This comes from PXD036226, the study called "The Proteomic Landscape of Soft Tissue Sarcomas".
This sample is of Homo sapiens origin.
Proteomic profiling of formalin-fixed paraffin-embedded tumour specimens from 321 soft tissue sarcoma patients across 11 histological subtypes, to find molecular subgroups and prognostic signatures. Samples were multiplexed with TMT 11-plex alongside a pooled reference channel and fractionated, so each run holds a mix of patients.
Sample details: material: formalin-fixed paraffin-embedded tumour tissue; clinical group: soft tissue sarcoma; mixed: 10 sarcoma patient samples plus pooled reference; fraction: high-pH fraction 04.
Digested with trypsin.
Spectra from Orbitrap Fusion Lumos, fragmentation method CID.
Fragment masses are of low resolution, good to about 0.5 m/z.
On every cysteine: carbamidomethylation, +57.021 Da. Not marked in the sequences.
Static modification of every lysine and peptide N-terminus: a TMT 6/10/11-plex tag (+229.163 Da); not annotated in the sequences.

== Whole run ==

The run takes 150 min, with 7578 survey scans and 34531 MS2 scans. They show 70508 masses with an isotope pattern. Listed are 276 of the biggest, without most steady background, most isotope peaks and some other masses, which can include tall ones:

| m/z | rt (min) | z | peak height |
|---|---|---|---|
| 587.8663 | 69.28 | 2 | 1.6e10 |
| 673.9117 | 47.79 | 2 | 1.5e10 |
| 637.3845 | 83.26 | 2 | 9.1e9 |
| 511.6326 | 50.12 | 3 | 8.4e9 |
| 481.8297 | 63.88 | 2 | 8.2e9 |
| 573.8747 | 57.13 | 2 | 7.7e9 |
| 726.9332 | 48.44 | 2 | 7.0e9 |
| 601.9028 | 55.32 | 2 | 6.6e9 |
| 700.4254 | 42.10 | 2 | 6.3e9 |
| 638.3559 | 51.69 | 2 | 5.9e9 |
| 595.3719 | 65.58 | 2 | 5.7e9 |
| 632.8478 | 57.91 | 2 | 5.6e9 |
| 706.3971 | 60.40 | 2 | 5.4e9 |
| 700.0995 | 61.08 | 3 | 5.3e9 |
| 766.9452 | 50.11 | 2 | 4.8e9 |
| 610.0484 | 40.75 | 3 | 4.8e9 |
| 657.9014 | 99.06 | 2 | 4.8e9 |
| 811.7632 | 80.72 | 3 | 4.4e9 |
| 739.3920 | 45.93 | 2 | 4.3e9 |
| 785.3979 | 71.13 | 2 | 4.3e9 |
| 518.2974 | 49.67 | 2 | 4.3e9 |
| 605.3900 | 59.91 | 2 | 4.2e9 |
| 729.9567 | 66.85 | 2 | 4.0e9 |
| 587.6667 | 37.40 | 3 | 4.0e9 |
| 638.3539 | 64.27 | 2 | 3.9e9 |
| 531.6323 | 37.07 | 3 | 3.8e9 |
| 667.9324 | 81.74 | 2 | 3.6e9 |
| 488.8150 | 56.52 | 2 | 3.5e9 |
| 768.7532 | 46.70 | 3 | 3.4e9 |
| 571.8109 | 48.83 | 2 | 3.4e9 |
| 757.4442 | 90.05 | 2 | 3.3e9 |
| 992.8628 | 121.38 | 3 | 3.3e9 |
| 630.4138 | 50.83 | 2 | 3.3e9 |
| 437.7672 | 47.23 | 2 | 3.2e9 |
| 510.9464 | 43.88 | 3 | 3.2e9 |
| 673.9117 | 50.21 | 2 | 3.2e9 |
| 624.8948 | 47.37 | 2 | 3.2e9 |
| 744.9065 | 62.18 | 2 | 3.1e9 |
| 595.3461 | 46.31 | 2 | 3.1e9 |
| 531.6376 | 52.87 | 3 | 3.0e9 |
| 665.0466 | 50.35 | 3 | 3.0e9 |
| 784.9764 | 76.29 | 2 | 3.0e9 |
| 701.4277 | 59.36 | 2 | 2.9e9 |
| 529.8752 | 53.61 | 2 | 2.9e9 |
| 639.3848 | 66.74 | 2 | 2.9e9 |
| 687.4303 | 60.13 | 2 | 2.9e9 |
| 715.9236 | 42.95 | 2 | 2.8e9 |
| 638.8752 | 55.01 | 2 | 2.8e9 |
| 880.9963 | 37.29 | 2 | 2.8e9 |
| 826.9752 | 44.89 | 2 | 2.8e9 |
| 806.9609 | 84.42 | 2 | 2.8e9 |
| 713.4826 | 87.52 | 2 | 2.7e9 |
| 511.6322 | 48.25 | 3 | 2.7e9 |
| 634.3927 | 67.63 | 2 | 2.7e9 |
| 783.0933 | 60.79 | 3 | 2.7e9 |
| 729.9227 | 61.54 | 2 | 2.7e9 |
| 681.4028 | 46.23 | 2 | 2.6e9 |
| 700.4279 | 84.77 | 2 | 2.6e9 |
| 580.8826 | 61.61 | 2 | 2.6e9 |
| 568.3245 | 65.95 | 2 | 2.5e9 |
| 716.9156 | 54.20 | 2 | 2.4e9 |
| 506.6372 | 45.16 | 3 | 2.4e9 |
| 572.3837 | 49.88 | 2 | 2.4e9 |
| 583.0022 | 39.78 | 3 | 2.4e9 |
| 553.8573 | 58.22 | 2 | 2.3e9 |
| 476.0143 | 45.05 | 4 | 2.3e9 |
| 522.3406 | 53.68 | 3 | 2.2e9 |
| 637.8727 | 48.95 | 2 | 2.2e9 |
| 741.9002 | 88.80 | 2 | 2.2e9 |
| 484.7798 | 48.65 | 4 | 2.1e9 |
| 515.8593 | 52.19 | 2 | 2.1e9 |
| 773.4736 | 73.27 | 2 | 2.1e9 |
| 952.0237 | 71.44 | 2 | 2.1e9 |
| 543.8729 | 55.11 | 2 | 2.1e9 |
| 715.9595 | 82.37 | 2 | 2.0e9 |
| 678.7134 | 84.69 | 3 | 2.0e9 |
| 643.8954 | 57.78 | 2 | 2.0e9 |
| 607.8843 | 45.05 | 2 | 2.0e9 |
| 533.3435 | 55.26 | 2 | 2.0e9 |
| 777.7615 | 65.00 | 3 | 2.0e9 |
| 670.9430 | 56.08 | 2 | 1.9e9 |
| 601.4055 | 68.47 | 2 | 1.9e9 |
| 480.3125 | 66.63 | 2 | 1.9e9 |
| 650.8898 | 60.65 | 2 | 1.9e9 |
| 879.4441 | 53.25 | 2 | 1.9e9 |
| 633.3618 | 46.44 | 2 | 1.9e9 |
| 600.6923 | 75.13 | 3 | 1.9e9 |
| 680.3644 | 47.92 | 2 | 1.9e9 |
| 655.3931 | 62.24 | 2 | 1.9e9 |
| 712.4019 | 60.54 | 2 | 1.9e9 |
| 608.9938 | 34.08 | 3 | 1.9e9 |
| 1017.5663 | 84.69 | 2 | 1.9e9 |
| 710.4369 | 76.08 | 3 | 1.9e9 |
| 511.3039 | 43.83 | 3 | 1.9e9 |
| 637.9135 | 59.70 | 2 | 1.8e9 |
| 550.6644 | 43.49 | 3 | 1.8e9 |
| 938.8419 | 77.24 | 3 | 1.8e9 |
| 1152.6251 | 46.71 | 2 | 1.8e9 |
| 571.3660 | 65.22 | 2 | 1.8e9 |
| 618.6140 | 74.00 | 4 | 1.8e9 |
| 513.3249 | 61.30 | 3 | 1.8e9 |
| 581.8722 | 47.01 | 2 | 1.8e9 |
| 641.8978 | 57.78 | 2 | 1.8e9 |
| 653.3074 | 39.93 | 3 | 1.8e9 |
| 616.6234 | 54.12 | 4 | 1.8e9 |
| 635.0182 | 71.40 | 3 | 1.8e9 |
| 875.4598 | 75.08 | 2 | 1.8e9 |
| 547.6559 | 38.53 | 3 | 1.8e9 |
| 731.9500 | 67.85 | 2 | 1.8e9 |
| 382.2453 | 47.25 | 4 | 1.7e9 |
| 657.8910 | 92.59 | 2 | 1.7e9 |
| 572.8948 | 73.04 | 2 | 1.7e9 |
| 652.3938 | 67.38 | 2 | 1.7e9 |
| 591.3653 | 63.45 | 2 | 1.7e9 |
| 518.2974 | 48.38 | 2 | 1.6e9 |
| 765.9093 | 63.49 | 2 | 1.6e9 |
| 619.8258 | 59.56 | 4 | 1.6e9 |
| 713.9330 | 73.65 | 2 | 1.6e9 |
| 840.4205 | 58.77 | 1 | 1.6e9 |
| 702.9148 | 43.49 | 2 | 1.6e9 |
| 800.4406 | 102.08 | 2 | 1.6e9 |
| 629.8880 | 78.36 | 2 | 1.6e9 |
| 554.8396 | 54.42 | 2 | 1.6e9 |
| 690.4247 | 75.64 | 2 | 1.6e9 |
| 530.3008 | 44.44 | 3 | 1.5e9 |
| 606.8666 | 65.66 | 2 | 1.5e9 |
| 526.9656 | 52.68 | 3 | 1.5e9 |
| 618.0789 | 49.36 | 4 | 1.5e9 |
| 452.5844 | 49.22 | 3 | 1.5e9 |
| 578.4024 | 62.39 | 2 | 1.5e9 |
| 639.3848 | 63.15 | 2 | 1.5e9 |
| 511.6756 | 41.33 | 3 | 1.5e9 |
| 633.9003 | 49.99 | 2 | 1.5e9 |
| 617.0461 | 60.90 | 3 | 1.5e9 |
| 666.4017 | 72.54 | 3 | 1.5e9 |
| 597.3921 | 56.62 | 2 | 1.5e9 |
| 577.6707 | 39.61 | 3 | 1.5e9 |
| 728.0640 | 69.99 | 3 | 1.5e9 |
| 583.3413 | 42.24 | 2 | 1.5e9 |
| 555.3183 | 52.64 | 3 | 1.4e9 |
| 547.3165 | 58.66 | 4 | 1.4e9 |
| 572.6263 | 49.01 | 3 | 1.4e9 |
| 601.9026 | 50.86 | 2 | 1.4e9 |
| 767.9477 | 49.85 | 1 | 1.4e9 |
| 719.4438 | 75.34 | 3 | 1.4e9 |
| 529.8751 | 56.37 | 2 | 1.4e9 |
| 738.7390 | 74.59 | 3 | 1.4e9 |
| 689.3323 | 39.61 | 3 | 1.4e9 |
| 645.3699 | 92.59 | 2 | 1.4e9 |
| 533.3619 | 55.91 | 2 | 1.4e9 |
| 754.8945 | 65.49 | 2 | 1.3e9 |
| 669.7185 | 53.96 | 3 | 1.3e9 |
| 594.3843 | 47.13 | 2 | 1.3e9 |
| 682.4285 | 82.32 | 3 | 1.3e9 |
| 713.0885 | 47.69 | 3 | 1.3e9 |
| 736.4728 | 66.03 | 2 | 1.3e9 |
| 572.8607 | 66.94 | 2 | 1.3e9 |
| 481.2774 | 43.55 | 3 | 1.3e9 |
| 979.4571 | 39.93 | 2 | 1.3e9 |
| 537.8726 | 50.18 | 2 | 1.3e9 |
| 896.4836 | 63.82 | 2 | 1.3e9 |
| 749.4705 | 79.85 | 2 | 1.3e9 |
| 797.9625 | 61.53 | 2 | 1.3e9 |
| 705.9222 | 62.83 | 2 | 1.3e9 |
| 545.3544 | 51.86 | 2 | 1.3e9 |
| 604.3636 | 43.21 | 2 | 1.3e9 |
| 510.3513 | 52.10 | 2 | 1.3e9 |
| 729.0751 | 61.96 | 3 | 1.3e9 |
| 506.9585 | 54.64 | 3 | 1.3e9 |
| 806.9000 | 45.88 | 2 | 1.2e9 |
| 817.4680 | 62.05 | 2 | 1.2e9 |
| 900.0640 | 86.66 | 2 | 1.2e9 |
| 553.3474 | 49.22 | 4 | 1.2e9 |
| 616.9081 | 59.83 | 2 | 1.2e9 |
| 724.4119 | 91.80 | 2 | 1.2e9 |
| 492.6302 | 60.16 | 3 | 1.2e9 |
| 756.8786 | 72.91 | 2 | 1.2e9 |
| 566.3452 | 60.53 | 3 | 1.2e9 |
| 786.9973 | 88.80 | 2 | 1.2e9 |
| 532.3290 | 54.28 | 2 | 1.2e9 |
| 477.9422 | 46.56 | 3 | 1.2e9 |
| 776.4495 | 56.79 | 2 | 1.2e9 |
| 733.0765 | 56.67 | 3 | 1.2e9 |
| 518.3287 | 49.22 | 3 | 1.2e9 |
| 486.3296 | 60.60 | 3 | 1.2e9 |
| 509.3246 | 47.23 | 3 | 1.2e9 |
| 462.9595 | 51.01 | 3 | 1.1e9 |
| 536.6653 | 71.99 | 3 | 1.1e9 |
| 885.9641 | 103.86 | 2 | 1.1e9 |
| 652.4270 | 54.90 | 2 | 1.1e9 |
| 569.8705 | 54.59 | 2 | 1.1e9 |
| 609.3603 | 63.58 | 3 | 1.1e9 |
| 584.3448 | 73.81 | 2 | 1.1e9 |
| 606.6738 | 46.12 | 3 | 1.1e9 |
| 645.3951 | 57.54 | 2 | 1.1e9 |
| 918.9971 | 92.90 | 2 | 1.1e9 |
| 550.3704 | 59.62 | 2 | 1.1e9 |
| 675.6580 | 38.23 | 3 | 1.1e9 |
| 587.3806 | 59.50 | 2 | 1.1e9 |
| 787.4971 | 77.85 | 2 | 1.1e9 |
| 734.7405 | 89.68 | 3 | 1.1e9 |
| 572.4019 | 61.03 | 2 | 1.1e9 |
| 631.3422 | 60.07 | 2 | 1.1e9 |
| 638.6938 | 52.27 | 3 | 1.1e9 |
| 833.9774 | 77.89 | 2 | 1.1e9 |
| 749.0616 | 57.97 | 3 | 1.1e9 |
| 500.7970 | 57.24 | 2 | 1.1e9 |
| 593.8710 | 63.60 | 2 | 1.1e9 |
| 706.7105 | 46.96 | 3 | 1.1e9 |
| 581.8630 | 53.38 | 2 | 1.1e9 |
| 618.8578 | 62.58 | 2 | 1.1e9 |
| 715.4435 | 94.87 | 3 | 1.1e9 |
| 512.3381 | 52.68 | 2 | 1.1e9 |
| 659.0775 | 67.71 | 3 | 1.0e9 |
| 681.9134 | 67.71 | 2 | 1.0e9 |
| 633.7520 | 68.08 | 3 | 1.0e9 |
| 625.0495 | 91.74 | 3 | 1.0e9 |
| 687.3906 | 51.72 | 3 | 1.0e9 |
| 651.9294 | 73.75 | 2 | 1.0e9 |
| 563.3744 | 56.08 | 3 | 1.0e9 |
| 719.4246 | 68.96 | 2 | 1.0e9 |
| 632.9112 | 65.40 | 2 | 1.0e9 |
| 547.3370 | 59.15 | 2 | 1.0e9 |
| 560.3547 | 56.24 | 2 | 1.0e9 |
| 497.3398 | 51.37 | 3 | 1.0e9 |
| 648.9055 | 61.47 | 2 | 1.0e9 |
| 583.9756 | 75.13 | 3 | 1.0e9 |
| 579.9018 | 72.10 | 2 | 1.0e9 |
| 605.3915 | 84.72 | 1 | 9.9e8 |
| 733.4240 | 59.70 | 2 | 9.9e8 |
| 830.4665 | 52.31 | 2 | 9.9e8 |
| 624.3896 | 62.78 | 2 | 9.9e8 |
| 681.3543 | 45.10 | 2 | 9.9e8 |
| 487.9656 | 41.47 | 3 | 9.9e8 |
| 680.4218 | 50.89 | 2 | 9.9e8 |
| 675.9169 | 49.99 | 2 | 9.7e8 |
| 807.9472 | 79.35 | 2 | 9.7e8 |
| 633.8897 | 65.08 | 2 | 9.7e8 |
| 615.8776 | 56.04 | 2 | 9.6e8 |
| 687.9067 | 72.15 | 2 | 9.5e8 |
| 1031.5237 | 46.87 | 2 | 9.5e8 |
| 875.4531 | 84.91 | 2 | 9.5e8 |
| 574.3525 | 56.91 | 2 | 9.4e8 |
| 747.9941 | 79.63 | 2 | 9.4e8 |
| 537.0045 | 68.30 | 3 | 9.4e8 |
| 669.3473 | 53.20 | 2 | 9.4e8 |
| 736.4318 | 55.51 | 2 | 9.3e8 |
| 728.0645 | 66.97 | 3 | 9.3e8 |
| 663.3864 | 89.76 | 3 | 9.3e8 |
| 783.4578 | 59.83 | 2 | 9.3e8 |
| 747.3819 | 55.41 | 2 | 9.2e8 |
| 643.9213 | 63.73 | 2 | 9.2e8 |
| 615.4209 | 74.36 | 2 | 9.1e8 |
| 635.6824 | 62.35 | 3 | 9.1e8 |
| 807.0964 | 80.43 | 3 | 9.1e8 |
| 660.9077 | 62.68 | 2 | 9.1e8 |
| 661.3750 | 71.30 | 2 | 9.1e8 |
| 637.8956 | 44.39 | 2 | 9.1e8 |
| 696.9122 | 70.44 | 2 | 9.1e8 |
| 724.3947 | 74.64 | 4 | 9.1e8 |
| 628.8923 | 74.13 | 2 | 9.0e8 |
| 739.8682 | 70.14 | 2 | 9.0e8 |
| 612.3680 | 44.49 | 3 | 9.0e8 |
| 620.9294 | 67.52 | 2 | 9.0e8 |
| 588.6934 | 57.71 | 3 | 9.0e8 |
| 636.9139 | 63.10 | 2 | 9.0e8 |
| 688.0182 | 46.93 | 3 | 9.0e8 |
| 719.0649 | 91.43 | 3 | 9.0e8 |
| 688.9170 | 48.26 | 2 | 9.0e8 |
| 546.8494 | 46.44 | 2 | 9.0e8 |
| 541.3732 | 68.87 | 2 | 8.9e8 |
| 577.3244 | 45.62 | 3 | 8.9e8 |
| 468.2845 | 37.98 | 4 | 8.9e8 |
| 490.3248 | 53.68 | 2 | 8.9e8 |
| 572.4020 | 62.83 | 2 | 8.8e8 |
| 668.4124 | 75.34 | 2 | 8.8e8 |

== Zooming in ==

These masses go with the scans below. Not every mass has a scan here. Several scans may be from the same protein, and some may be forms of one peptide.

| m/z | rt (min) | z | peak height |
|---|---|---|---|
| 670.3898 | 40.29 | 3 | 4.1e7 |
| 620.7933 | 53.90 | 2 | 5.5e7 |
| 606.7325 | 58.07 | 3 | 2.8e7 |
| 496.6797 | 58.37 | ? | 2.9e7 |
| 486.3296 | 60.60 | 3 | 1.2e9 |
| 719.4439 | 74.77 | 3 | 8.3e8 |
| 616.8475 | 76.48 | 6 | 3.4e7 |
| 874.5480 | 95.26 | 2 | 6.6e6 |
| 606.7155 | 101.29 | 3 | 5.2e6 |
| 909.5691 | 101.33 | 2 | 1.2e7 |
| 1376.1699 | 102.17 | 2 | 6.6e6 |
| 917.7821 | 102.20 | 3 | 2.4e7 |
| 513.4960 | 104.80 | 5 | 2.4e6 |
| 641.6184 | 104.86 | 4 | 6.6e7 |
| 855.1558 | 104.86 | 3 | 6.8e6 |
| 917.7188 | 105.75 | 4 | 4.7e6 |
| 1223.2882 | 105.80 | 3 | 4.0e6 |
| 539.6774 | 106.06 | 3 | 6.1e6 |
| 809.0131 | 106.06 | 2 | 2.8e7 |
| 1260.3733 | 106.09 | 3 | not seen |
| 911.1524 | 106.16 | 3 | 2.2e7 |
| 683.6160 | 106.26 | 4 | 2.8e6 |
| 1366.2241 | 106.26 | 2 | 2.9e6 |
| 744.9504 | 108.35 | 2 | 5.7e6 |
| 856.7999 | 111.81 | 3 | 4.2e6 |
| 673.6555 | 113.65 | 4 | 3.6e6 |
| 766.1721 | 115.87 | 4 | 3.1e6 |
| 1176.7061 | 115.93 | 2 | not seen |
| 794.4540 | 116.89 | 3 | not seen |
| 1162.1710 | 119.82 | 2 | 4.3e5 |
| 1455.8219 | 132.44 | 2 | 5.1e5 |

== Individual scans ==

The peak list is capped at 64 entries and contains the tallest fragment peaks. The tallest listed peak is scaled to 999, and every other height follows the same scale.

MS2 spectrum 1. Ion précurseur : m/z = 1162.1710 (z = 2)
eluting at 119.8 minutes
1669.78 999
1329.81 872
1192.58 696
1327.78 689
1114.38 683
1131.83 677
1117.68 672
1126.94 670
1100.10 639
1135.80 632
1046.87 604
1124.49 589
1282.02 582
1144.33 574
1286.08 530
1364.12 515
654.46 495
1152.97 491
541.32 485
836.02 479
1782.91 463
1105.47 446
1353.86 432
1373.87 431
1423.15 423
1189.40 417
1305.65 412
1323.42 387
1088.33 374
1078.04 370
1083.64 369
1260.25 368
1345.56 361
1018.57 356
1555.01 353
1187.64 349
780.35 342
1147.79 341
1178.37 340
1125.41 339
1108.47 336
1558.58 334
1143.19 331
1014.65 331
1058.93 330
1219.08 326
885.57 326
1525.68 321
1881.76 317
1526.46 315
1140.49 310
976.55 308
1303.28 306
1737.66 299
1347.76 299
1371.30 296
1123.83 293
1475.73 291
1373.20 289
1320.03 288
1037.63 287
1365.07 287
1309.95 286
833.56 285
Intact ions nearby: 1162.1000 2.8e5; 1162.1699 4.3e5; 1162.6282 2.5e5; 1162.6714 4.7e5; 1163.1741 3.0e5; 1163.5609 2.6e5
Likeliest peptide: VLVLGSGYISEPVLEYLSR [99%]
From: Alpha-aminoadipic semialdehyde synthase, mitochondrial (AASS, Q9UDR5)
Annotated peaks: 541.32 (b3+), 654.46 (b4+), 780.35 (y6+), 976.55 (y8+), 1018.57 (b8+), 1105.47 (y9+), 1152.97 (precursor-H2O++), 1192.58 (y10+), 1305.65 (y11+), 1347.76 (b11+), 1525.68 (y13+), 1669.78 (y15+), 1782.91 (y16+)

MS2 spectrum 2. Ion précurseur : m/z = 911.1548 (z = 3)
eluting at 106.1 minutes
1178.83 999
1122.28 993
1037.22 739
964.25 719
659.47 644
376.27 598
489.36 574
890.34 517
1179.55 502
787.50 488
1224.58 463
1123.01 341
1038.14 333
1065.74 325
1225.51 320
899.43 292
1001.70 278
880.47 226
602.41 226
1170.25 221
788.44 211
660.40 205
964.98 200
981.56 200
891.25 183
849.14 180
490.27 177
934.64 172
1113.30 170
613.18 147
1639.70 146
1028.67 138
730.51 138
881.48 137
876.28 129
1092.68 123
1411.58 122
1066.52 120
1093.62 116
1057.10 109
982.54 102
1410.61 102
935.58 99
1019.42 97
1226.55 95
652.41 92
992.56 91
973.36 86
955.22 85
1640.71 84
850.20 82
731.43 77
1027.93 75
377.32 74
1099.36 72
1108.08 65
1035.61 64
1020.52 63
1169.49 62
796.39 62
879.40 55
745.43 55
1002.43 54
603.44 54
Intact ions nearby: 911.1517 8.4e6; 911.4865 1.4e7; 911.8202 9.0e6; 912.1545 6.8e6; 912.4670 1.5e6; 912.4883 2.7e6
Likeliest peptide: TECFITGWGETQGTFGAGLLK [99%]
From: Plasminogen (PLG, P00747)
Annotated peaks: 376.27 (y1+), 377.32 (y1+ M+1), 489.36 (y2+), 490.27 (y2+ M+1), 602.41 (y3+), 603.44 (y3+ M+1), 652.41 (y11-H2O++), 659.47 (y4+), 660.40 (y4+ M+1), 730.51 (y5+), 731.43 (y5+ M+1), 745.43 (y13-H2O++), 787.50 (y6+), 788.44 (y6+ M+1), 849.14 (b13++), 876.28 (y15++), 880.47 (b5+), 881.48 (b5+ M+1), 890.34 (b14-H2O++), 899.43 (b14++), 934.64 (y7+), 935.58 (y7+ M+1), 964.25 (b15-H2O++), 973.36 (b15++), 981.56 (b6+), 982.54 (b6+ M+1), 992.56 (b16-H2O++), 1001.70 (b16++), 1027.93 (b17-H2O++), 1035.61 (y8+), 1037.22 (b17++), 1065.74 (b18++), 1092.68 (y9+), 1113.30 (b19-H2O++), 1122.28 (b19++), 1169.49 (b20-H2O++), 1178.83 (b20++), 1224.58 (b8+), 1225.51 (b8+ M+1), 1410.61 (b10+), 1639.70 (b12+), 1640.71 (b12+ M+1)

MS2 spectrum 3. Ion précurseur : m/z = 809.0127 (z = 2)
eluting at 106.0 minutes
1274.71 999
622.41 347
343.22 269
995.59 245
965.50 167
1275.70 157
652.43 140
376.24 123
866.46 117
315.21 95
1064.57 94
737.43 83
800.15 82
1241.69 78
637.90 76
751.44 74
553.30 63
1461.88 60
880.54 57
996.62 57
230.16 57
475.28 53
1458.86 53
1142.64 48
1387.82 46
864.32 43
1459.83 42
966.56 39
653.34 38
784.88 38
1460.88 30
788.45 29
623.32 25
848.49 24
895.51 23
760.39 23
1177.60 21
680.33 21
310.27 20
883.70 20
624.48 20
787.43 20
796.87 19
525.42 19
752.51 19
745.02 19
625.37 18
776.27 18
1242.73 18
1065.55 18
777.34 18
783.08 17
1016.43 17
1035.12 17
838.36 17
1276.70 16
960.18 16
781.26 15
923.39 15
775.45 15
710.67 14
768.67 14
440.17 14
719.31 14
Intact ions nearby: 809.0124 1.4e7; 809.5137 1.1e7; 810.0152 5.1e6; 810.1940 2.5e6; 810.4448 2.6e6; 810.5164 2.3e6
Likeliest peptide: LPLVVEDFVK [99%]
From: Glutamine amidotransferase-like class 1 domain-containing protein 1 (GATD1, Q8NB37)
Annotated peaks: 315.21 (a1+), 343.22 (b1+), 376.24 (y1+), 475.28 (y2+), 553.30 (b3+), 622.41 (y3+), 623.32 (y3+ M+1), 637.90 (y9++), 652.43 (b4+), 653.34 (b4+ M+1), 737.43 (y4+), 751.44 (b5+), 752.51 (b5+ M+1), 800.15 (precursor-H2O++), 848.49 (y5-H2O+), 866.46 (y5+), 880.54 (b6+), 965.50 (y6+), 966.56 (y6+ M+1), 995.59 (b7+), 996.62 (b7+ M+1), 1064.57 (y7+), 1065.55 (y7+ M+1), 1142.64 (b8+), 1177.60 (y8+), 1241.69 (b9+), 1242.73 (b9+ M+1), 1274.71 (y9+), 1275.70 (y9+ M+1)

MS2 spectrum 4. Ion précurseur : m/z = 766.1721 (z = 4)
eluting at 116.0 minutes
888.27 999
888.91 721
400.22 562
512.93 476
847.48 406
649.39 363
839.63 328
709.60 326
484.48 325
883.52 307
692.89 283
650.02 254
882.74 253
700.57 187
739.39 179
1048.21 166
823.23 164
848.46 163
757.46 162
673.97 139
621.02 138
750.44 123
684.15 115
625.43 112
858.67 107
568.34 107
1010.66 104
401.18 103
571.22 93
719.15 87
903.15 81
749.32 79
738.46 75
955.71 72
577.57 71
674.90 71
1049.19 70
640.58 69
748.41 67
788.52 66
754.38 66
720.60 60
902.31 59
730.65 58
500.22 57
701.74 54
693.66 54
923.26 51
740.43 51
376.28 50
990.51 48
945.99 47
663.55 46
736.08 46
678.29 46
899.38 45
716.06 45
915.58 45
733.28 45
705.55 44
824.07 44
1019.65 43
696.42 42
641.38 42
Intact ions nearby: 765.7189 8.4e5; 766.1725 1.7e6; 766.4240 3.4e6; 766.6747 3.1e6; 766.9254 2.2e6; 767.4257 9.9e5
Likeliest peptide: DELLFPSWEALFSGSEGPLKPGAR [99%]
From: Collagen alpha-1(XVIII) chain (COL18A1, P39060)
Annotated peaks: 400.22 (y4+), 401.18 (y4+ M+1), 484.48 (y7++), 512.93 (y8++), 621.02 (y10++), 649.39 (y11++), 673.97 (b9++), 692.89 (y12++), 709.60 (b10++), 739.39 (y5-H2O+ or y19+++), 757.46 (y5+), 823.23 (y14++), 839.63 (b12++), 847.48 (b5+), 848.46 (b5+ M+1), 858.67 (y15++), 923.26 (y16++), 1010.66 (b16-H2O++), 1019.65 (b16++), 1048.21 (b17++)

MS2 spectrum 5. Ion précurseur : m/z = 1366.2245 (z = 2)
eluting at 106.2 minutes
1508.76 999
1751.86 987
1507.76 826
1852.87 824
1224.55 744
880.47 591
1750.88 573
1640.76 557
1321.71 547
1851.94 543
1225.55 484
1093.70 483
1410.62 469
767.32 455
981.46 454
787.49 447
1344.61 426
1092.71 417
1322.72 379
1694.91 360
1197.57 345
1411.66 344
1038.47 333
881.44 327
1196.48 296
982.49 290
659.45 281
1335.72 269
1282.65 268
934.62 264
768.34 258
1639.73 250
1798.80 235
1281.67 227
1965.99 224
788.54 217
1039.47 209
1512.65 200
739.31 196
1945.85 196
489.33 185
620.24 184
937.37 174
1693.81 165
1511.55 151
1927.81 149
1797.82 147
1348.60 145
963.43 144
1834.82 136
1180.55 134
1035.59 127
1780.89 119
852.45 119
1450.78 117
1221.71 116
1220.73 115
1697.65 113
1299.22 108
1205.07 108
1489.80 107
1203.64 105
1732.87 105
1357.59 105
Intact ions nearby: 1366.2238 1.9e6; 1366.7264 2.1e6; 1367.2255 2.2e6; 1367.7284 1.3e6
The same neutral mass as scan 2, in a different charge state and at about the same time. Shared peaks include that scan's b10+, b12+, y2+, y4+, y6+, y7+, y8+ and y9+.
Likeliest peptide: TECFITGWGETQGTFGAGLLK [99%]
From: Plasminogen (PLG, P00747)
Annotated peaks: 489.33 (y2+), 620.24 (b3+), 659.45 (y4+), 739.31 (a4+), 767.32 (b4+), 768.34 (b4+ M+1), 787.49 (y6+), 788.54 (y6+ M+1), 852.45 (a5+), 880.47 (b5+), 881.44 (b5+ M+1), 934.62 (y7+), 963.43 (b6-H2O+), 981.46 (b6+), 982.49 (b6+ M+1), 1035.59 (y8+), 1038.47 (b7+), 1039.47 (b7+ M+1), 1092.71 (y9+), 1196.48 (a8+), 1203.64 (y10-NH3+), 1220.73 (y10+), 1224.55 (b8+), 1225.55 (b8+ M+1), 1281.67 (b9+), 1321.71 (y11+), 1322.72 (y11+ M+1), 1410.62 (b10+), 1411.66 (b10+ M+1), 1450.78 (y12+), 1489.80 (y13-H2O+), 1507.76 (y13+), 1511.55 (b11+), 1639.73 (b12+), 1693.81 (y14+), 1732.87 (y15-H2O+), 1750.88 (y15+), 1797.82 (b14+), 1834.82 (y16-NH3+), 1851.94 (y16+), 1927.81 (b15-NH3+)

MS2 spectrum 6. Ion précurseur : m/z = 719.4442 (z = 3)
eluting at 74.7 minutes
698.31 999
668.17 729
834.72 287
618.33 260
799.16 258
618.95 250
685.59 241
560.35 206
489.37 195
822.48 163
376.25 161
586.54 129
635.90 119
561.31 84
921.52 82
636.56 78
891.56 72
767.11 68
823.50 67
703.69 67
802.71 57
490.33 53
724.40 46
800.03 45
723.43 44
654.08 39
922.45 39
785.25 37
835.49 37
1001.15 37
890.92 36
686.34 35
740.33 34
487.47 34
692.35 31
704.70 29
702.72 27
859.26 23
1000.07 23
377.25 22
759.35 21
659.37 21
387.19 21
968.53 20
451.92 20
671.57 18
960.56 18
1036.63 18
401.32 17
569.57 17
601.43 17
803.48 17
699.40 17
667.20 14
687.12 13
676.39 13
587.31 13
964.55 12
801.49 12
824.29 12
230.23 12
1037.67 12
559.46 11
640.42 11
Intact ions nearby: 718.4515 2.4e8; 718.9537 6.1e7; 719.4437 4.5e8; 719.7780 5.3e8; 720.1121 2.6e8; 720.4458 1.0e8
Likeliest peptide: unidentified

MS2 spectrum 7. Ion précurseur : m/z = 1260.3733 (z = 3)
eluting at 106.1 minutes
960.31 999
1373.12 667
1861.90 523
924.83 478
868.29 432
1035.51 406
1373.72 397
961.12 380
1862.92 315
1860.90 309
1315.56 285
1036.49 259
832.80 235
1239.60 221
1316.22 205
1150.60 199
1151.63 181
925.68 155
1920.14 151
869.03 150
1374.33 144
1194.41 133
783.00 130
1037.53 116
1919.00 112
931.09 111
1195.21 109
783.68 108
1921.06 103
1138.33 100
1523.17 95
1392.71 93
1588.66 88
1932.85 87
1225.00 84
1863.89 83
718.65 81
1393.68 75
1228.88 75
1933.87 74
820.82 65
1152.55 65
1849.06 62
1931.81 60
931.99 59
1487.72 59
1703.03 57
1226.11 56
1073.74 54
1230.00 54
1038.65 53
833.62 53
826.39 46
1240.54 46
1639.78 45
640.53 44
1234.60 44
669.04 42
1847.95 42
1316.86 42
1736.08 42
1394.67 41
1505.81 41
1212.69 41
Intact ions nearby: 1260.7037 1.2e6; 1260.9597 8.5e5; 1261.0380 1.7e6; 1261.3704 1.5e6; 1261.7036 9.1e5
Likeliest peptide: KGPAPELQGVEVALAPEELELDPMAMTQK [99%]
From: Splicing factor 3B subunit 2 (SF3B2, Q13435)
Annotated peaks: 640.53 (b8++), 669.04 (b9++), 718.65 (b10++), 783.00 (b11++), 832.80 (b12++), 868.29 (b13++), 924.83 (b14++), 931.09 (y14++), 960.31 (b15++), 1035.51 (y7+), 1036.49 (y7+ M+1), 1150.60 (y8+), 1194.41 (b19++), 1315.56 (b21++), 1373.12 (b22++), 1392.71 (y10+), 1393.68 (y10+ M+1), 1487.72 (y11-H2O+), 1505.81 (y11+), 1847.95 (b14+), 1860.90 (y14+), 1919.00 (b15+), 1920.14 (b15+ M+1), 1931.81 (y15+), 1932.85 (y15+ M+1)

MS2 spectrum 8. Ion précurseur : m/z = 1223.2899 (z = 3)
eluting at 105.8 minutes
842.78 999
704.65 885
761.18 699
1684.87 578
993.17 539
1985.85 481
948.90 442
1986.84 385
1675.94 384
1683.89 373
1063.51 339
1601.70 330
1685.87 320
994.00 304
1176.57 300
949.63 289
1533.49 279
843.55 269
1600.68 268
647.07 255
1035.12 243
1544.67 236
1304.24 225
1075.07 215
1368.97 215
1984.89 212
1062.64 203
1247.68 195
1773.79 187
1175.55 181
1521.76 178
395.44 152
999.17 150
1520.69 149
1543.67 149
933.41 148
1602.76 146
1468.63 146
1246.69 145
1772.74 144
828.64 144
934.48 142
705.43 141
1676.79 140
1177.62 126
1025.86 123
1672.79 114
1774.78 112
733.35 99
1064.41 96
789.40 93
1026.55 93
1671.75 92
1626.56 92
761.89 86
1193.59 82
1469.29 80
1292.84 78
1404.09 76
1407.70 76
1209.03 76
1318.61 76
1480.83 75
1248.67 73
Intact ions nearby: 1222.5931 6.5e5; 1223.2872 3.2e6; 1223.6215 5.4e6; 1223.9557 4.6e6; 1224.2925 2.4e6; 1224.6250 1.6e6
Likeliest peptide: KSDLFQDDLYPDTAGPEAALEAEEWVSGR [99%]
From: Coronin-1B (CORO1B, Q9BR76)
Annotated peaks: 395.44 (b3++), 647.07 (b7++), 704.65 (b8++), 733.35 (y6+), 761.18 (b9++), 789.40 (b3+), 842.78 (b10++), 933.41 (y8+), 948.90 (b12++), 993.17 (y19++), 999.17 (b13++), 1062.64 (y9+), 1063.51 (b15++), 1175.55 (y10+), 1176.57 (b17++), 1246.69 (y11+), 1292.84 (b7+), 1404.09 (b22++), 1407.70 (b8+), 1468.63 (b23++), 1520.69 (b9+), 1543.67 (y14+), 1600.68 (y15+), 1601.70 (y15+ M+1), 1671.75 (y16+), 1672.79 (y16+ M+1), 1683.89 (b10+), 1772.74 (y17+), 1773.79 (y17+ M+1), 1984.89 (y19+)

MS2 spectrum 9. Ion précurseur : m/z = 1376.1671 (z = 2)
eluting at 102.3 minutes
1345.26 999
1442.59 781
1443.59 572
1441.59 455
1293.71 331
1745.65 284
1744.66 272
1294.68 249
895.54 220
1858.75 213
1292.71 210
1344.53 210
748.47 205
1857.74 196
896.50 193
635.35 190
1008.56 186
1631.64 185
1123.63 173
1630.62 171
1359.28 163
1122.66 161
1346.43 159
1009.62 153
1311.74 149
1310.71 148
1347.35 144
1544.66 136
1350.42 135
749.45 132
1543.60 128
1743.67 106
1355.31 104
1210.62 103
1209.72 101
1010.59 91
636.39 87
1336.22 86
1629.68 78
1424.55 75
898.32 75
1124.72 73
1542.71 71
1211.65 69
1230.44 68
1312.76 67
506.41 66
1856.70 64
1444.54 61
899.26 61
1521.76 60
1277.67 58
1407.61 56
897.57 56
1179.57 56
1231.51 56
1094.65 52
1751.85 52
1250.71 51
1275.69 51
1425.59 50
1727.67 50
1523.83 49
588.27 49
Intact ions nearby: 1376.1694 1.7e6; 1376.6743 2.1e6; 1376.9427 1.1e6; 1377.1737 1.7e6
Likeliest peptide: YIELFLNSTPGGGSGMGGSGMGGYGR [90%]
From: Heterogeneous nuclear ribonucleoprotein H3 (HNRNPH3, P31942)
Annotated peaks: 506.41 (b2+), 635.35 (b3+), 636.39 (b3+ M+1), 748.47 (b4+), 895.54 (b5+), 898.32 (y10+), 1008.56 (b6+), 1094.65 (a7+), 1122.66 (b7+), 1123.63 (y24++), 1209.72 (b8+), 1230.44 (y14+), 1231.51 (y14+ M+1), 1292.71 (b9-H2O+), 1293.71 (b9-NH3+), 1294.68 (b9-NH3+ M+1), 1310.71 (b9+), 1311.74 (b9+ M+1), 1344.53 (y16+), 1424.55 (y17-NH3+), 1425.59 (y17-NH3+ M+1), 1441.59 (y17+), 1521.76 (b12+), 1542.71 (y18+), 1629.68 (y19+), 1743.67 (y20+), 1856.70 (y21+)

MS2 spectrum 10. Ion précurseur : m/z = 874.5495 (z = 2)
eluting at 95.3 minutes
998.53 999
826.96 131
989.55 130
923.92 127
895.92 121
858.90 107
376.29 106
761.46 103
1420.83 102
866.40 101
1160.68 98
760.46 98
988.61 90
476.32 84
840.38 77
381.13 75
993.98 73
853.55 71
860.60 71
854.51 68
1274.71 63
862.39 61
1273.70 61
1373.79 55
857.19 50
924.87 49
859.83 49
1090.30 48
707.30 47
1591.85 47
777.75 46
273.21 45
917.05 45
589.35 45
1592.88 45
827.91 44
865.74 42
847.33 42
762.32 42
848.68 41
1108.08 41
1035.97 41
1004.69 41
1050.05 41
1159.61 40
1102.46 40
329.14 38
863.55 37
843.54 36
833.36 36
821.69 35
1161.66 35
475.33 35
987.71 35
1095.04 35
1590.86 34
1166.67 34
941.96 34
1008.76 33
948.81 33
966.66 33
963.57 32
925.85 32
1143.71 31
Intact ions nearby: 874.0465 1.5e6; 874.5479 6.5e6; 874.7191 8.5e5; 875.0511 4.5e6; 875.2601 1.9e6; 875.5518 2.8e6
Likeliest peptide: VFIGN(deam)LNTAIVK [75%] / VFIGNLN(deam)TALVK [20%]
From: RNA-binding protein Raly (RALY, Q9UKM9) (or a close relative)
Annotated peaks for the first candidate: 329.14 (b1+), 376.29 (y1+), 475.33 (y2+), 476.32 (b2+), 589.35 (b3+), 760.46 (y5+), 761.46 (b5+), 762.32 (b5+ M+1), 865.74 (precursor-H2O++), 866.40 (precursor-NH3++), 987.71 (y7+), 988.61 (b7+), 1143.71 (b9-NH3+), 1159.61 (y9+), 1160.68 (b9+), 1161.66 (b9+ M+1), 1273.70 (b10+)

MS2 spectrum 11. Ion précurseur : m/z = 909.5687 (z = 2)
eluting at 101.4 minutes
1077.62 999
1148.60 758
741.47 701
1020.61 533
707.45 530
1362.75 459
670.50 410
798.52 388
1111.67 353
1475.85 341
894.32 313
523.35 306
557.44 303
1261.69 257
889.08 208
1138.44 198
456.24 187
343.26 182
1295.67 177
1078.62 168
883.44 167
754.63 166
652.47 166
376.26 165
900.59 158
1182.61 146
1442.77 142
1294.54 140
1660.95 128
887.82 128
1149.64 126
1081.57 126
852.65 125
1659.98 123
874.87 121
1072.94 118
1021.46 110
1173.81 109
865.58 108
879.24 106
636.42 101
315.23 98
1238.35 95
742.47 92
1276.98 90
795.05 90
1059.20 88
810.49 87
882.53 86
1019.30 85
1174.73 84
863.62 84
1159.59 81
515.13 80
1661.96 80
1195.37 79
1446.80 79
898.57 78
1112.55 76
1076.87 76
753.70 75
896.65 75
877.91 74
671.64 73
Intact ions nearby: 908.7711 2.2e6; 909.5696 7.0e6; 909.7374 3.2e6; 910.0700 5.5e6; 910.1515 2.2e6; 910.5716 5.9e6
Likeliest peptide: IITLAGPTN(deam)AIFK [98%]
From: Poly(rC)-binding protein 2 (PCBP2, Q15366)
Annotated peaks: 315.23 (a1+), 343.26 (b1+), 376.26 (y1+), 456.24 (b2+), 523.35 (y2+), 557.44 (b3+), 636.42 (y3+), 652.47 (b4-H2O+), 670.50 (b4+), 671.64 (b4+ M+1), 707.45 (y4+), 741.47 (b5+), 742.47 (b5+ M+1), 798.52 (b6+), 900.59 (precursor-H2O++), 1020.61 (y7+), 1021.46 (y7+ M+1), 1077.62 (y8+), 1078.62 (y8+ M+1), 1111.67 (b9+), 1112.55 (b9+ M+1), 1148.60 (y9+), 1149.64 (y9+ M+1), 1182.61 (b10+), 1261.69 (y10+), 1295.67 (b11+), 1362.75 (y11+), 1442.77 (b12+), 1475.85 (y12+)

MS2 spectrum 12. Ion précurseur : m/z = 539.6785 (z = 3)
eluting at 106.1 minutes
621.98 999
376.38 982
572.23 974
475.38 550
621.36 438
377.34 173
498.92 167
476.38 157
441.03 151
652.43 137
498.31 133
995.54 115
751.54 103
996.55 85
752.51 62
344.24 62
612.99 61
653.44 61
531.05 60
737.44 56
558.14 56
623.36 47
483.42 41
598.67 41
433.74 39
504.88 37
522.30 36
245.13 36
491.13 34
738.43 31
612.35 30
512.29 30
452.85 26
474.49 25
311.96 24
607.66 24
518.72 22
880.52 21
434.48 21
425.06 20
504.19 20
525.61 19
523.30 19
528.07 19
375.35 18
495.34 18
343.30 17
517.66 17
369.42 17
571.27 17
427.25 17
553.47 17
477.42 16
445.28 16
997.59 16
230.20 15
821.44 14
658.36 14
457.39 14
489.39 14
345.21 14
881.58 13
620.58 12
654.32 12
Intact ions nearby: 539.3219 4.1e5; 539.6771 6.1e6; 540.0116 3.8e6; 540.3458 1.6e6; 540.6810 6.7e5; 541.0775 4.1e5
Same neutral mass as scan 3, in a different charge state and at about the same time. Recurring here: that scan's b4+, b5+, b6+, b7+, y2+ and y4+.
Likeliest peptide: LPLVVEDFVK [99%]
From: Glutamine amidotransferase-like class 1 domain-containing protein 1 (GATD1, Q8NB37)
Annotated peaks: 376.38 (b5++ or y1+), 433.74 (y5++), 441.03 (b6++), 475.38 (y2+), 476.38 (y2+ M+1), 483.42 (y6++), 498.31 (b7++), 572.23 (b8++), 612.35 (b9-H2O++), 621.36 (b9++), 652.43 (b4+), 653.44 (b4+ M+1), 737.44 (y4+), 738.43 (y4+ M+1), 751.54 (b5+), 752.51 (b5+ M+1), 880.52 (b6+), 881.58 (b6+ M+1), 995.54 (b7+), 996.55 (b7+ M+1)

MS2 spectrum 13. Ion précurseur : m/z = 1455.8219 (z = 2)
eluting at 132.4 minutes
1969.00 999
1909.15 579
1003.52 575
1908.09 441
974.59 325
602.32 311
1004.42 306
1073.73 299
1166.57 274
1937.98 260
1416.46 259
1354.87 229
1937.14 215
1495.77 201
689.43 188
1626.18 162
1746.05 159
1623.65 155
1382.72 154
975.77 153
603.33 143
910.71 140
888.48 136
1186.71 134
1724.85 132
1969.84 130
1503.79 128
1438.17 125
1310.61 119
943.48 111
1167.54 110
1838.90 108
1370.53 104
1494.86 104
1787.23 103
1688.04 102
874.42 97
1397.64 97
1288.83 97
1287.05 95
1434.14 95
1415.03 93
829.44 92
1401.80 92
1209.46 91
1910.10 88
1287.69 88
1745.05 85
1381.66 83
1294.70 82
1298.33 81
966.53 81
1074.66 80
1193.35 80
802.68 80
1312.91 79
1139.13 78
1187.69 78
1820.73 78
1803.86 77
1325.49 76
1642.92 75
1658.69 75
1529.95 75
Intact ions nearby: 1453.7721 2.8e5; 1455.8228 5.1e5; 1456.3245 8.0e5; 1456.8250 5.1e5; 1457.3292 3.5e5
Likeliest peptide: AVSDASAGDYGSAIETLVTAISLIK [99%]
From: Cleavage and polyadenylation specificity factor subunit 6 (CPSF6, Q16630)
Annotated peaks: 602.32 (b4+), 603.33 (b4+ M+1), 689.43 (y4+), 802.68 (y5+), 888.48 (b8+), 974.59 (y7+), 975.77 (y7+ M+1), 1003.52 (b9+), 1004.42 (b9+ M+1), 1073.73 (y8+), 1074.66 (y8+ M+1), 1166.57 (b10+), 1167.54 (b10+ M+1), 1186.71 (y9+), 1187.69 (y9+ M+1), 1287.69 (y10+), 1310.61 (b12+), 1381.66 (b13+), 1529.95 (y12+), 1623.65 (b15+), 1688.04 (y14+), 1724.85 (b16+), 1745.05 (y15+), 1908.09 (y16+), 1909.15 (y16+ M+1)

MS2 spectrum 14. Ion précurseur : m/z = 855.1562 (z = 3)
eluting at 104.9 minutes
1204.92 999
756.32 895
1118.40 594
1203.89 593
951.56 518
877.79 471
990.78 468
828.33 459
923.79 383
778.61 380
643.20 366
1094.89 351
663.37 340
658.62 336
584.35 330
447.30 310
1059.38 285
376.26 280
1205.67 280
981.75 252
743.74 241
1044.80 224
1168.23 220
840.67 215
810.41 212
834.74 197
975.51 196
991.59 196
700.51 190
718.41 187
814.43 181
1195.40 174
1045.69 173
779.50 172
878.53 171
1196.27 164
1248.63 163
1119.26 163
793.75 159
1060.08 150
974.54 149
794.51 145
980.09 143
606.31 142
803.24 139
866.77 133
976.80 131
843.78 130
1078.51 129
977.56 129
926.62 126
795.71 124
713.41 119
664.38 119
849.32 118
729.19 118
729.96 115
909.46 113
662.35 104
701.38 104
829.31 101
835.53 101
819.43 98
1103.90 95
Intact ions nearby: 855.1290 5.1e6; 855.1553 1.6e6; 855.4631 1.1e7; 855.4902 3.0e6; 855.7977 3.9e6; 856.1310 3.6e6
Likeliest peptide: VFLENVIRDAVTYTEHAK [99%]
From: Histone H4 (H4C1, P62805)
Annotated peaks: 376.26 (y1+), 447.30 (y2+), 584.35 (y3+), 658.62 (b9++), 713.41 (y4+), 718.41 (b4+), 743.74 (b11++), 814.43 (y5+), 849.32 (precursor-H2O+++), 866.77 (y13++ or b13-H2O++), 923.79 (y14++), 981.75 (b15-H2O++), 990.78 (b15++), 1044.80 (y16++ or b7+), 1059.38 (b16++), 1078.51 (y7+), 1094.89 (b17++), 1118.40 (y17++), 1248.63 (y9+)

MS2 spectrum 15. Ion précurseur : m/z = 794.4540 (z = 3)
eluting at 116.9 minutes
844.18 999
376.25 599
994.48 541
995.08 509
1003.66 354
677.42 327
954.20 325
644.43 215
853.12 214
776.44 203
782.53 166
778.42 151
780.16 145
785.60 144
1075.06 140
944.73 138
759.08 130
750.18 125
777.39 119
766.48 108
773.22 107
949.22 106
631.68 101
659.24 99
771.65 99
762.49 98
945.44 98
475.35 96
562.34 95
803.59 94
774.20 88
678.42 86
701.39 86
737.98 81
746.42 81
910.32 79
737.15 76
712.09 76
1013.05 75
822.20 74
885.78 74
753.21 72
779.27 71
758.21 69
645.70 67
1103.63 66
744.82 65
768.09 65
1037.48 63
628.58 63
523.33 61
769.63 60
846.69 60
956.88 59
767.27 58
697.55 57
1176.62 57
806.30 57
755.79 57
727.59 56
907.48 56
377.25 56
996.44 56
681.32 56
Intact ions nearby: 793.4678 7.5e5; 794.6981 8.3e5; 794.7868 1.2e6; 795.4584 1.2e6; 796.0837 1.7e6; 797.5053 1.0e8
Likeliest peptide: LMAVPNLFM(ox)LETVDSVK [70%] / LM(ox)AVPNLFMLETVDSVK [20%]
From: Pyridoxal phosphate homeostasis protein (PLPBP, O94903)
Annotated peaks for the first candidate: 376.25 (y1+), 377.25 (y1+ M+1), 475.35 (y2+), 562.34 (y3+), 644.43 (b4+), 677.42 (y4+), 678.42 (y4+ M+1), 776.44 (y5+), 777.39 (y5+ M+1), 803.59 (b12++), 844.18 (b13-H2O++), 853.12 (b13++), 954.20 (b15++), 994.48 (b16-H2O++), 1003.66 (b16++)

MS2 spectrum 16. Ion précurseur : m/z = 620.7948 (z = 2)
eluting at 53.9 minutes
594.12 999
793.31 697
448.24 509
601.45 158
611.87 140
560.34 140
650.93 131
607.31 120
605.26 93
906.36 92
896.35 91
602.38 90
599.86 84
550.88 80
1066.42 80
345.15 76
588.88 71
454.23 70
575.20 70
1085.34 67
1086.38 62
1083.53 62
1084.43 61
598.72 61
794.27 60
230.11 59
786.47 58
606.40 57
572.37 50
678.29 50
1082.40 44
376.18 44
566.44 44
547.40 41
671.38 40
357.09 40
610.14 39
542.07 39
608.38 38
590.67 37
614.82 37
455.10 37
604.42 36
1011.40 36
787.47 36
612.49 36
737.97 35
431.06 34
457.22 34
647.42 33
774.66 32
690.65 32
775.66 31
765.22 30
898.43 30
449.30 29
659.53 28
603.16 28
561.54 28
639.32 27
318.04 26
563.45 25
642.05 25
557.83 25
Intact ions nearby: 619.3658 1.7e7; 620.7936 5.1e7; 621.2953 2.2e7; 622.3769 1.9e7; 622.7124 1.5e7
Likeliest peptide: DMAMDLCR [99%]
From: Multifunctional procollagen lysine hydroxylase and glycosyltransferase LH3 (PLOD3, O60568)
Annotated peaks: 345.15 (b1+), 448.24 (y3+ or a2+), 611.87 (precursor-H2O++), 678.29 (b4+), 765.22 (y6+), 793.31 (b5+), 794.27 (b5+ M+1), 896.35 (y7+), 906.36 (b6+), 1066.42 (b7+)

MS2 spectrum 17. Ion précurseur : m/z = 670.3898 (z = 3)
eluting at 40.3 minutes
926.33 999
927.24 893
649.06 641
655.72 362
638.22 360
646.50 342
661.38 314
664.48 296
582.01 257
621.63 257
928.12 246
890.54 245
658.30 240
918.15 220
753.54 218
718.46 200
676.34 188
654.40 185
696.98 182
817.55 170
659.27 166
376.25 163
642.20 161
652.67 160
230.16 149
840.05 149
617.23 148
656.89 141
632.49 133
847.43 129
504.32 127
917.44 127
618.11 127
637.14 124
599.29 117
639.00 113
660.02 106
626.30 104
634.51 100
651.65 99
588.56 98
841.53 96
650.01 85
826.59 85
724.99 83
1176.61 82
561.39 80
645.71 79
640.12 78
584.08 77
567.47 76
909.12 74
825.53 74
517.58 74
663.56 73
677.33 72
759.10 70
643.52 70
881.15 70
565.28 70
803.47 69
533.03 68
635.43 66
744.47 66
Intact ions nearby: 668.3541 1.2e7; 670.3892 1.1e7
Likeliest peptide: TTEDKEETIQK [99%]
From: DNA-directed RNA polymerase III subunit RPC7-like (POLR3GL, Q9BT43)
Annotated peaks: 376.25 (y1+), 504.32 (y2+), 517.58 (b5++), 561.39 (b3+), 582.01 (b6++), 617.23 (y3+), 646.50 (b7++), 658.30 (b4-H2O+ or y7-H2O++), 664.48 (precursor-H2O+++), 676.34 (b4+), 677.33 (b4+ M+1), 696.98 (b8++), 718.46 (y4+), 724.99 (y8++), 744.47 (b9-H2O++), 753.54 (b9++), 817.55 (b10++), 840.05 (y10++), 847.43 (y5+)

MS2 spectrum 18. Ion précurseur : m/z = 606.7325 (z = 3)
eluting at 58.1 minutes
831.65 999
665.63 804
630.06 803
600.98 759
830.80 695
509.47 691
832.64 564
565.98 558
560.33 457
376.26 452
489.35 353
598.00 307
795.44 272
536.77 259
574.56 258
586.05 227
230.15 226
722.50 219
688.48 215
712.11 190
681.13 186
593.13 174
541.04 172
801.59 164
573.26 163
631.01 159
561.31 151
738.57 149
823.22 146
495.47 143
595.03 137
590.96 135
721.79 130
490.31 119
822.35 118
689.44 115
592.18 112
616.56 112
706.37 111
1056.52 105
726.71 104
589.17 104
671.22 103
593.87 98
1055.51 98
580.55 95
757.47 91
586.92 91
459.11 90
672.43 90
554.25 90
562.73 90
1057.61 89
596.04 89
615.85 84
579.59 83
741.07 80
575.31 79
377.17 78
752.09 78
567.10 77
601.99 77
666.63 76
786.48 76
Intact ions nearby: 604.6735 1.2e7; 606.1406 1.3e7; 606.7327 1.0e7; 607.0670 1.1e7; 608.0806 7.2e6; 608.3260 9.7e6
Likeliest peptide: LKSSE(me)LQAIK [90%]
From: RNA-binding protein Raly (RALY, Q9UKM9)
Annotated peaks: 376.26 (y1+), 377.17 (y1+ M+1), 489.35 (y2+), 490.31 (y2+ M+1), 509.47 (b5++), 560.33 (y3+), 561.31 (y3+ M+1), 565.98 (b6++), 600.98 (precursor-H2O+++), 630.06 (b7++), 665.63 (b8++), 688.48 (y4+), 689.44 (y4+ M+1), 738.57 (y9++), 801.59 (y5+)

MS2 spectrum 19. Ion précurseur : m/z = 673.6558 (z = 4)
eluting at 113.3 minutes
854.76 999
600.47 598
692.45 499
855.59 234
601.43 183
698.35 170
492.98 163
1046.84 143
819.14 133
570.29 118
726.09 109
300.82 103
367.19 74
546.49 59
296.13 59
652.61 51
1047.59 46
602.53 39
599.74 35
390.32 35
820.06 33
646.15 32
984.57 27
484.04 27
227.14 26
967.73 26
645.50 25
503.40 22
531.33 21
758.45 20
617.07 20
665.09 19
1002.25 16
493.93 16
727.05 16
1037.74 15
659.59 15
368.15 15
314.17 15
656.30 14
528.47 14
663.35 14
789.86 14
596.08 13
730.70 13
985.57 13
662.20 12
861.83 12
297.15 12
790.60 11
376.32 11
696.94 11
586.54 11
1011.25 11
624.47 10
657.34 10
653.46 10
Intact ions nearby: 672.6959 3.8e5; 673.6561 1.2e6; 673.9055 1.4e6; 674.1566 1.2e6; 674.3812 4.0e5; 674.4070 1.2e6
Likeliest peptide: unidentified

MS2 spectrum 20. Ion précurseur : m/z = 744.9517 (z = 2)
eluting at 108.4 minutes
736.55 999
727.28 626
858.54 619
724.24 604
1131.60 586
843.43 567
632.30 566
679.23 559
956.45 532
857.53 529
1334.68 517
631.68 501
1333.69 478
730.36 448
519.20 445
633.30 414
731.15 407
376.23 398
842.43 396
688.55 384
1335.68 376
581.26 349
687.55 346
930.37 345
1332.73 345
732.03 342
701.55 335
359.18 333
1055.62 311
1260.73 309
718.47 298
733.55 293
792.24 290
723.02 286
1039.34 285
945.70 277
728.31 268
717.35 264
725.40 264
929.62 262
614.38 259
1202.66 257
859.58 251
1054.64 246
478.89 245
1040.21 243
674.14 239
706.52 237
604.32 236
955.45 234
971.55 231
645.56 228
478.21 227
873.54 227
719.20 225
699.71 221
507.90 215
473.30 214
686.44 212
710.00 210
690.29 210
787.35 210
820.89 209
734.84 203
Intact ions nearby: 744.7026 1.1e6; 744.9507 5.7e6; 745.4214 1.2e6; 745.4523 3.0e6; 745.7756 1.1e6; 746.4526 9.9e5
Likeliest peptide: ECLPLIVFLR [90%]
From: Small ribosomal subunit protein eS4, Y isoform 1 (RPS4Y1, P22090) (or a close relative)
Annotated peaks: 359.18 (b1+), 519.20 (b2+), 604.32 (a3+), 614.38 (b3-H2O+), 632.30 (b3+), 842.43 (b5+), 857.53 (y7+), 955.45 (b6+), 1054.64 (b7+)

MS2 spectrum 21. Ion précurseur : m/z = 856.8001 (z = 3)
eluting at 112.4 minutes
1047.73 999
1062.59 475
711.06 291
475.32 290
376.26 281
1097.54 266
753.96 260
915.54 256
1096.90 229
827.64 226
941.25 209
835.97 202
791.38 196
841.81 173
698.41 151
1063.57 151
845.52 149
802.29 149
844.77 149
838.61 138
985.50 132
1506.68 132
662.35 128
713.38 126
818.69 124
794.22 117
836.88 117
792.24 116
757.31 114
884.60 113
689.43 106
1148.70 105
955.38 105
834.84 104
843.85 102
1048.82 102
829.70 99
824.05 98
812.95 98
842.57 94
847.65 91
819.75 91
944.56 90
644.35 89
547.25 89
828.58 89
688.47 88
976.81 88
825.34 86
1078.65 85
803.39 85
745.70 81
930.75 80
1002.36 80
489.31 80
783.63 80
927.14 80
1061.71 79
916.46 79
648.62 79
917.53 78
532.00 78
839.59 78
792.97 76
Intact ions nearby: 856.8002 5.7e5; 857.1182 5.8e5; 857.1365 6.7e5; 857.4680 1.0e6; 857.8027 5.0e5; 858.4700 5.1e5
Likeliest peptide: YMN(deam)SGPVVAM(ox)VWEGLNVVK [65%]
From: Isoform 3 of Nucleoside diphosphate kinase B (NME2, P22392-2) (or a close relative), if the peptide is right
Annotated peaks: 376.26 (y1+), 475.32 (y2+), 648.62 (b10++), 688.47 (y4+), 689.43 (b11-H2O++), 698.41 (b11++ or a4+), 791.38 (b12++), 884.60 (b14++ or y14-H2O++), 941.25 (b15++), 1047.73 (b17++), 1061.71 (b8-NH3+), 1078.65 (b8+), 1097.54 (b18++)

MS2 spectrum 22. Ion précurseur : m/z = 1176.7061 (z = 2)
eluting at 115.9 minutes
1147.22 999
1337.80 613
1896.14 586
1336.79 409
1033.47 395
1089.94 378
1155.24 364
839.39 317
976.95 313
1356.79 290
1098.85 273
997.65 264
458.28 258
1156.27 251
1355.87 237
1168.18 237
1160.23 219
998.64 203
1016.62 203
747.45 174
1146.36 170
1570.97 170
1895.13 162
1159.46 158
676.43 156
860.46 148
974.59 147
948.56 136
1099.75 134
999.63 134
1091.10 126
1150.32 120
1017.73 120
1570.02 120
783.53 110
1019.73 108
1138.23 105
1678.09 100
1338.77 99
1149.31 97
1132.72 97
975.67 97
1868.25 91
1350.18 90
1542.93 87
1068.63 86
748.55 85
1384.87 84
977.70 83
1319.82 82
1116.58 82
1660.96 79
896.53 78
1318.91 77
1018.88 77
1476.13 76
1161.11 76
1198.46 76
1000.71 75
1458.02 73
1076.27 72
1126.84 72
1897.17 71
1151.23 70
Likeliest peptide: GIFEALRPLETLPVEGLIR [99%]
From: Cytoplasmic dynein 1 heavy chain 1 (DYNC1H1, Q14204)
Annotated peaks: 458.28 (y4+), 676.43 (b4+), 747.45 (b5+), 748.55 (b5+ M+1), 783.53 (y7+), 839.39 (y15++), 860.46 (b6+), 896.53 (y8+), 976.95 (y17++ or b16++), 997.65 (y9+), 1016.62 (b7+), 1017.73 (b7+ M+1), 1033.47 (y18++ or b17++), 1089.94 (b18++), 1126.84 (y10+), 1318.91 (y12-H2O+), 1319.82 (y12-NH3+), 1336.79 (y12+), 1337.80 (b10-H2O+), 1355.87 (b10+), 1570.02 (b12+), 1895.13 (b15+)

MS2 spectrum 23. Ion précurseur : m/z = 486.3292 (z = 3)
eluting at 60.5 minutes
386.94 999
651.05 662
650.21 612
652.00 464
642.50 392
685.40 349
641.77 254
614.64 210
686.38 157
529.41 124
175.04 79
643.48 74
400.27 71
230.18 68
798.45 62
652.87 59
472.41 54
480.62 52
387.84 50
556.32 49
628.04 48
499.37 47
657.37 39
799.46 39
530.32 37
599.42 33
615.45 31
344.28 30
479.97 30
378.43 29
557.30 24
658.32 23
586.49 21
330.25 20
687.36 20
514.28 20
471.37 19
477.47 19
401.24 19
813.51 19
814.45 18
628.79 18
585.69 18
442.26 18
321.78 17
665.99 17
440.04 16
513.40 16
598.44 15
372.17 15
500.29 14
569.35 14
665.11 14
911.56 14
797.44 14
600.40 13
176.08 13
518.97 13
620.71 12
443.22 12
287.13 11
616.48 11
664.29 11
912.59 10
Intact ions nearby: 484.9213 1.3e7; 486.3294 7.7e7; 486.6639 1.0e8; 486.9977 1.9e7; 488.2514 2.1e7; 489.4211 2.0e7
Likeliest peptide: GLVGEIIKR(me) [65%]
From: Isoform 3 of Nucleoside diphosphate kinase B (NME2, P22392-2) (or a close relative), if the peptide is right
Annotated peaks: 330.25 (y3++), 386.94 (y4++), 400.27 (b2+), 401.24 (b2+ M+1), 479.97 (y6++), 499.37 (b3+), 500.29 (b3+ M+1), 529.41 (y7++ or y2-NH3+), 556.32 (b4+), 557.30 (b4+ M+1), 685.40 (b5+), 686.38 (b5+ M+1), 798.45 (b6+), 799.46 (b6+ M+1)

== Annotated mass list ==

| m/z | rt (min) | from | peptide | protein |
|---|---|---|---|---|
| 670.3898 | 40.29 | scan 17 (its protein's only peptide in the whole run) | TTEDKEETIQK | POLR3GL (rests on one peptide) |
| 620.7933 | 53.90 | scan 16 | DMAMDLCR | PLOD3 |
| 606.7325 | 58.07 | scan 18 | LKSSE(me)LQAIK | RALY |
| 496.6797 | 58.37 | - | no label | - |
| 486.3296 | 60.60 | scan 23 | GLVGEIIKR(me) (uncertain) | NME2 (or a close relative), if the peptide is right |
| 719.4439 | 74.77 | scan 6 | no label | - |
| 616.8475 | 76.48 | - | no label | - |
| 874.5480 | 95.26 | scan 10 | VFIGN(deam)LNTAIVK (site uncertain) | RALY (or a close relative) |
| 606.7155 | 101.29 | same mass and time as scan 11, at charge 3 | IITLAGPTN(deam)AIFK | PCBP2 |
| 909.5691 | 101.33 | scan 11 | IITLAGPTN(deam)AIFK | PCBP2 |
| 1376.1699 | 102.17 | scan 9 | YIELFLNSTPGGGSGMGGSGMGGYGR | HNRNPH3 |
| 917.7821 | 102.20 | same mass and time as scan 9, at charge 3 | YIELFLNSTPGGGSGMGGSGMGGYGR | HNRNPH3 |
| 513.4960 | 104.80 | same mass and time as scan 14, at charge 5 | VFLENVIRDAVTYTEHAK | H4C1 |
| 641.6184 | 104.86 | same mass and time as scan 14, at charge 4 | VFLENVIRDAVTYTEHAK | H4C1 |
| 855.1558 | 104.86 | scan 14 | VFLENVIRDAVTYTEHAK | H4C1 |
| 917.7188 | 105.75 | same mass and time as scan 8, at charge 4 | KSDLFQDDLYPDTAGPEAALEAEEWVSGR | CORO1B |
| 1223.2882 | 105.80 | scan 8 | KSDLFQDDLYPDTAGPEAALEAEEWVSGR | CORO1B |
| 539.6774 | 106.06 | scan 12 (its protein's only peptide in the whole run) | LPLVVEDFVK | GATD1 (rests on one peptide) |
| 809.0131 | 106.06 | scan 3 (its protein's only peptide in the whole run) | LPLVVEDFVK | GATD1 (rests on one peptide) |
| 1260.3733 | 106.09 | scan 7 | KGPAPELQGVEVALAPEELELDPMAMTQK | SF3B2 |
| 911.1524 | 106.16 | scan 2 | TECFITGWGETQGTFGAGLLK | PLG |
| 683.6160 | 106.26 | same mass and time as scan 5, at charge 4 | TECFITGWGETQGTFGAGLLK | PLG |
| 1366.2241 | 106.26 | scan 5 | TECFITGWGETQGTFGAGLLK | PLG |
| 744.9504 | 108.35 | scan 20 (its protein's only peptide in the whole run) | ECLPLIVFLR | RPS4Y1 (or a close relative) (rests on one peptide) |
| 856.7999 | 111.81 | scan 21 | YMN(deam)SGPVVAM(ox)VWEGLNVVK (uncertain) | NME2 (or a close relative), if the peptide is right |
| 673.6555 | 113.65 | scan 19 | no label | - |
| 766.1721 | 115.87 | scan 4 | DELLFPSWEALFSGSEGPLKPGAR | COL18A1 |
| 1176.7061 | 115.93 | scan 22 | GIFEALRPLETLPVEGLIR | DYNC1H1 |
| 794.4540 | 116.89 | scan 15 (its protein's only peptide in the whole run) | LMAVPNLFM(ox)LETVDSVK (site uncertain) | PLPBP (rests on one peptide) |
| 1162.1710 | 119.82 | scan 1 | VLVLGSGYISEPVLEYLSR | AASS |
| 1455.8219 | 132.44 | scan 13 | AVSDASAGDYGSAIETLVTAISLIK | CPSF6 |

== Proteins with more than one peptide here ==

- Scans 10 and 18: 2 peptides of RNA-binding protein Raly (RALY, Q9UKM9). These scans cover residues 23-34 and 182-191 of its 306 residues. 1 of the peptides could also come from a close relative.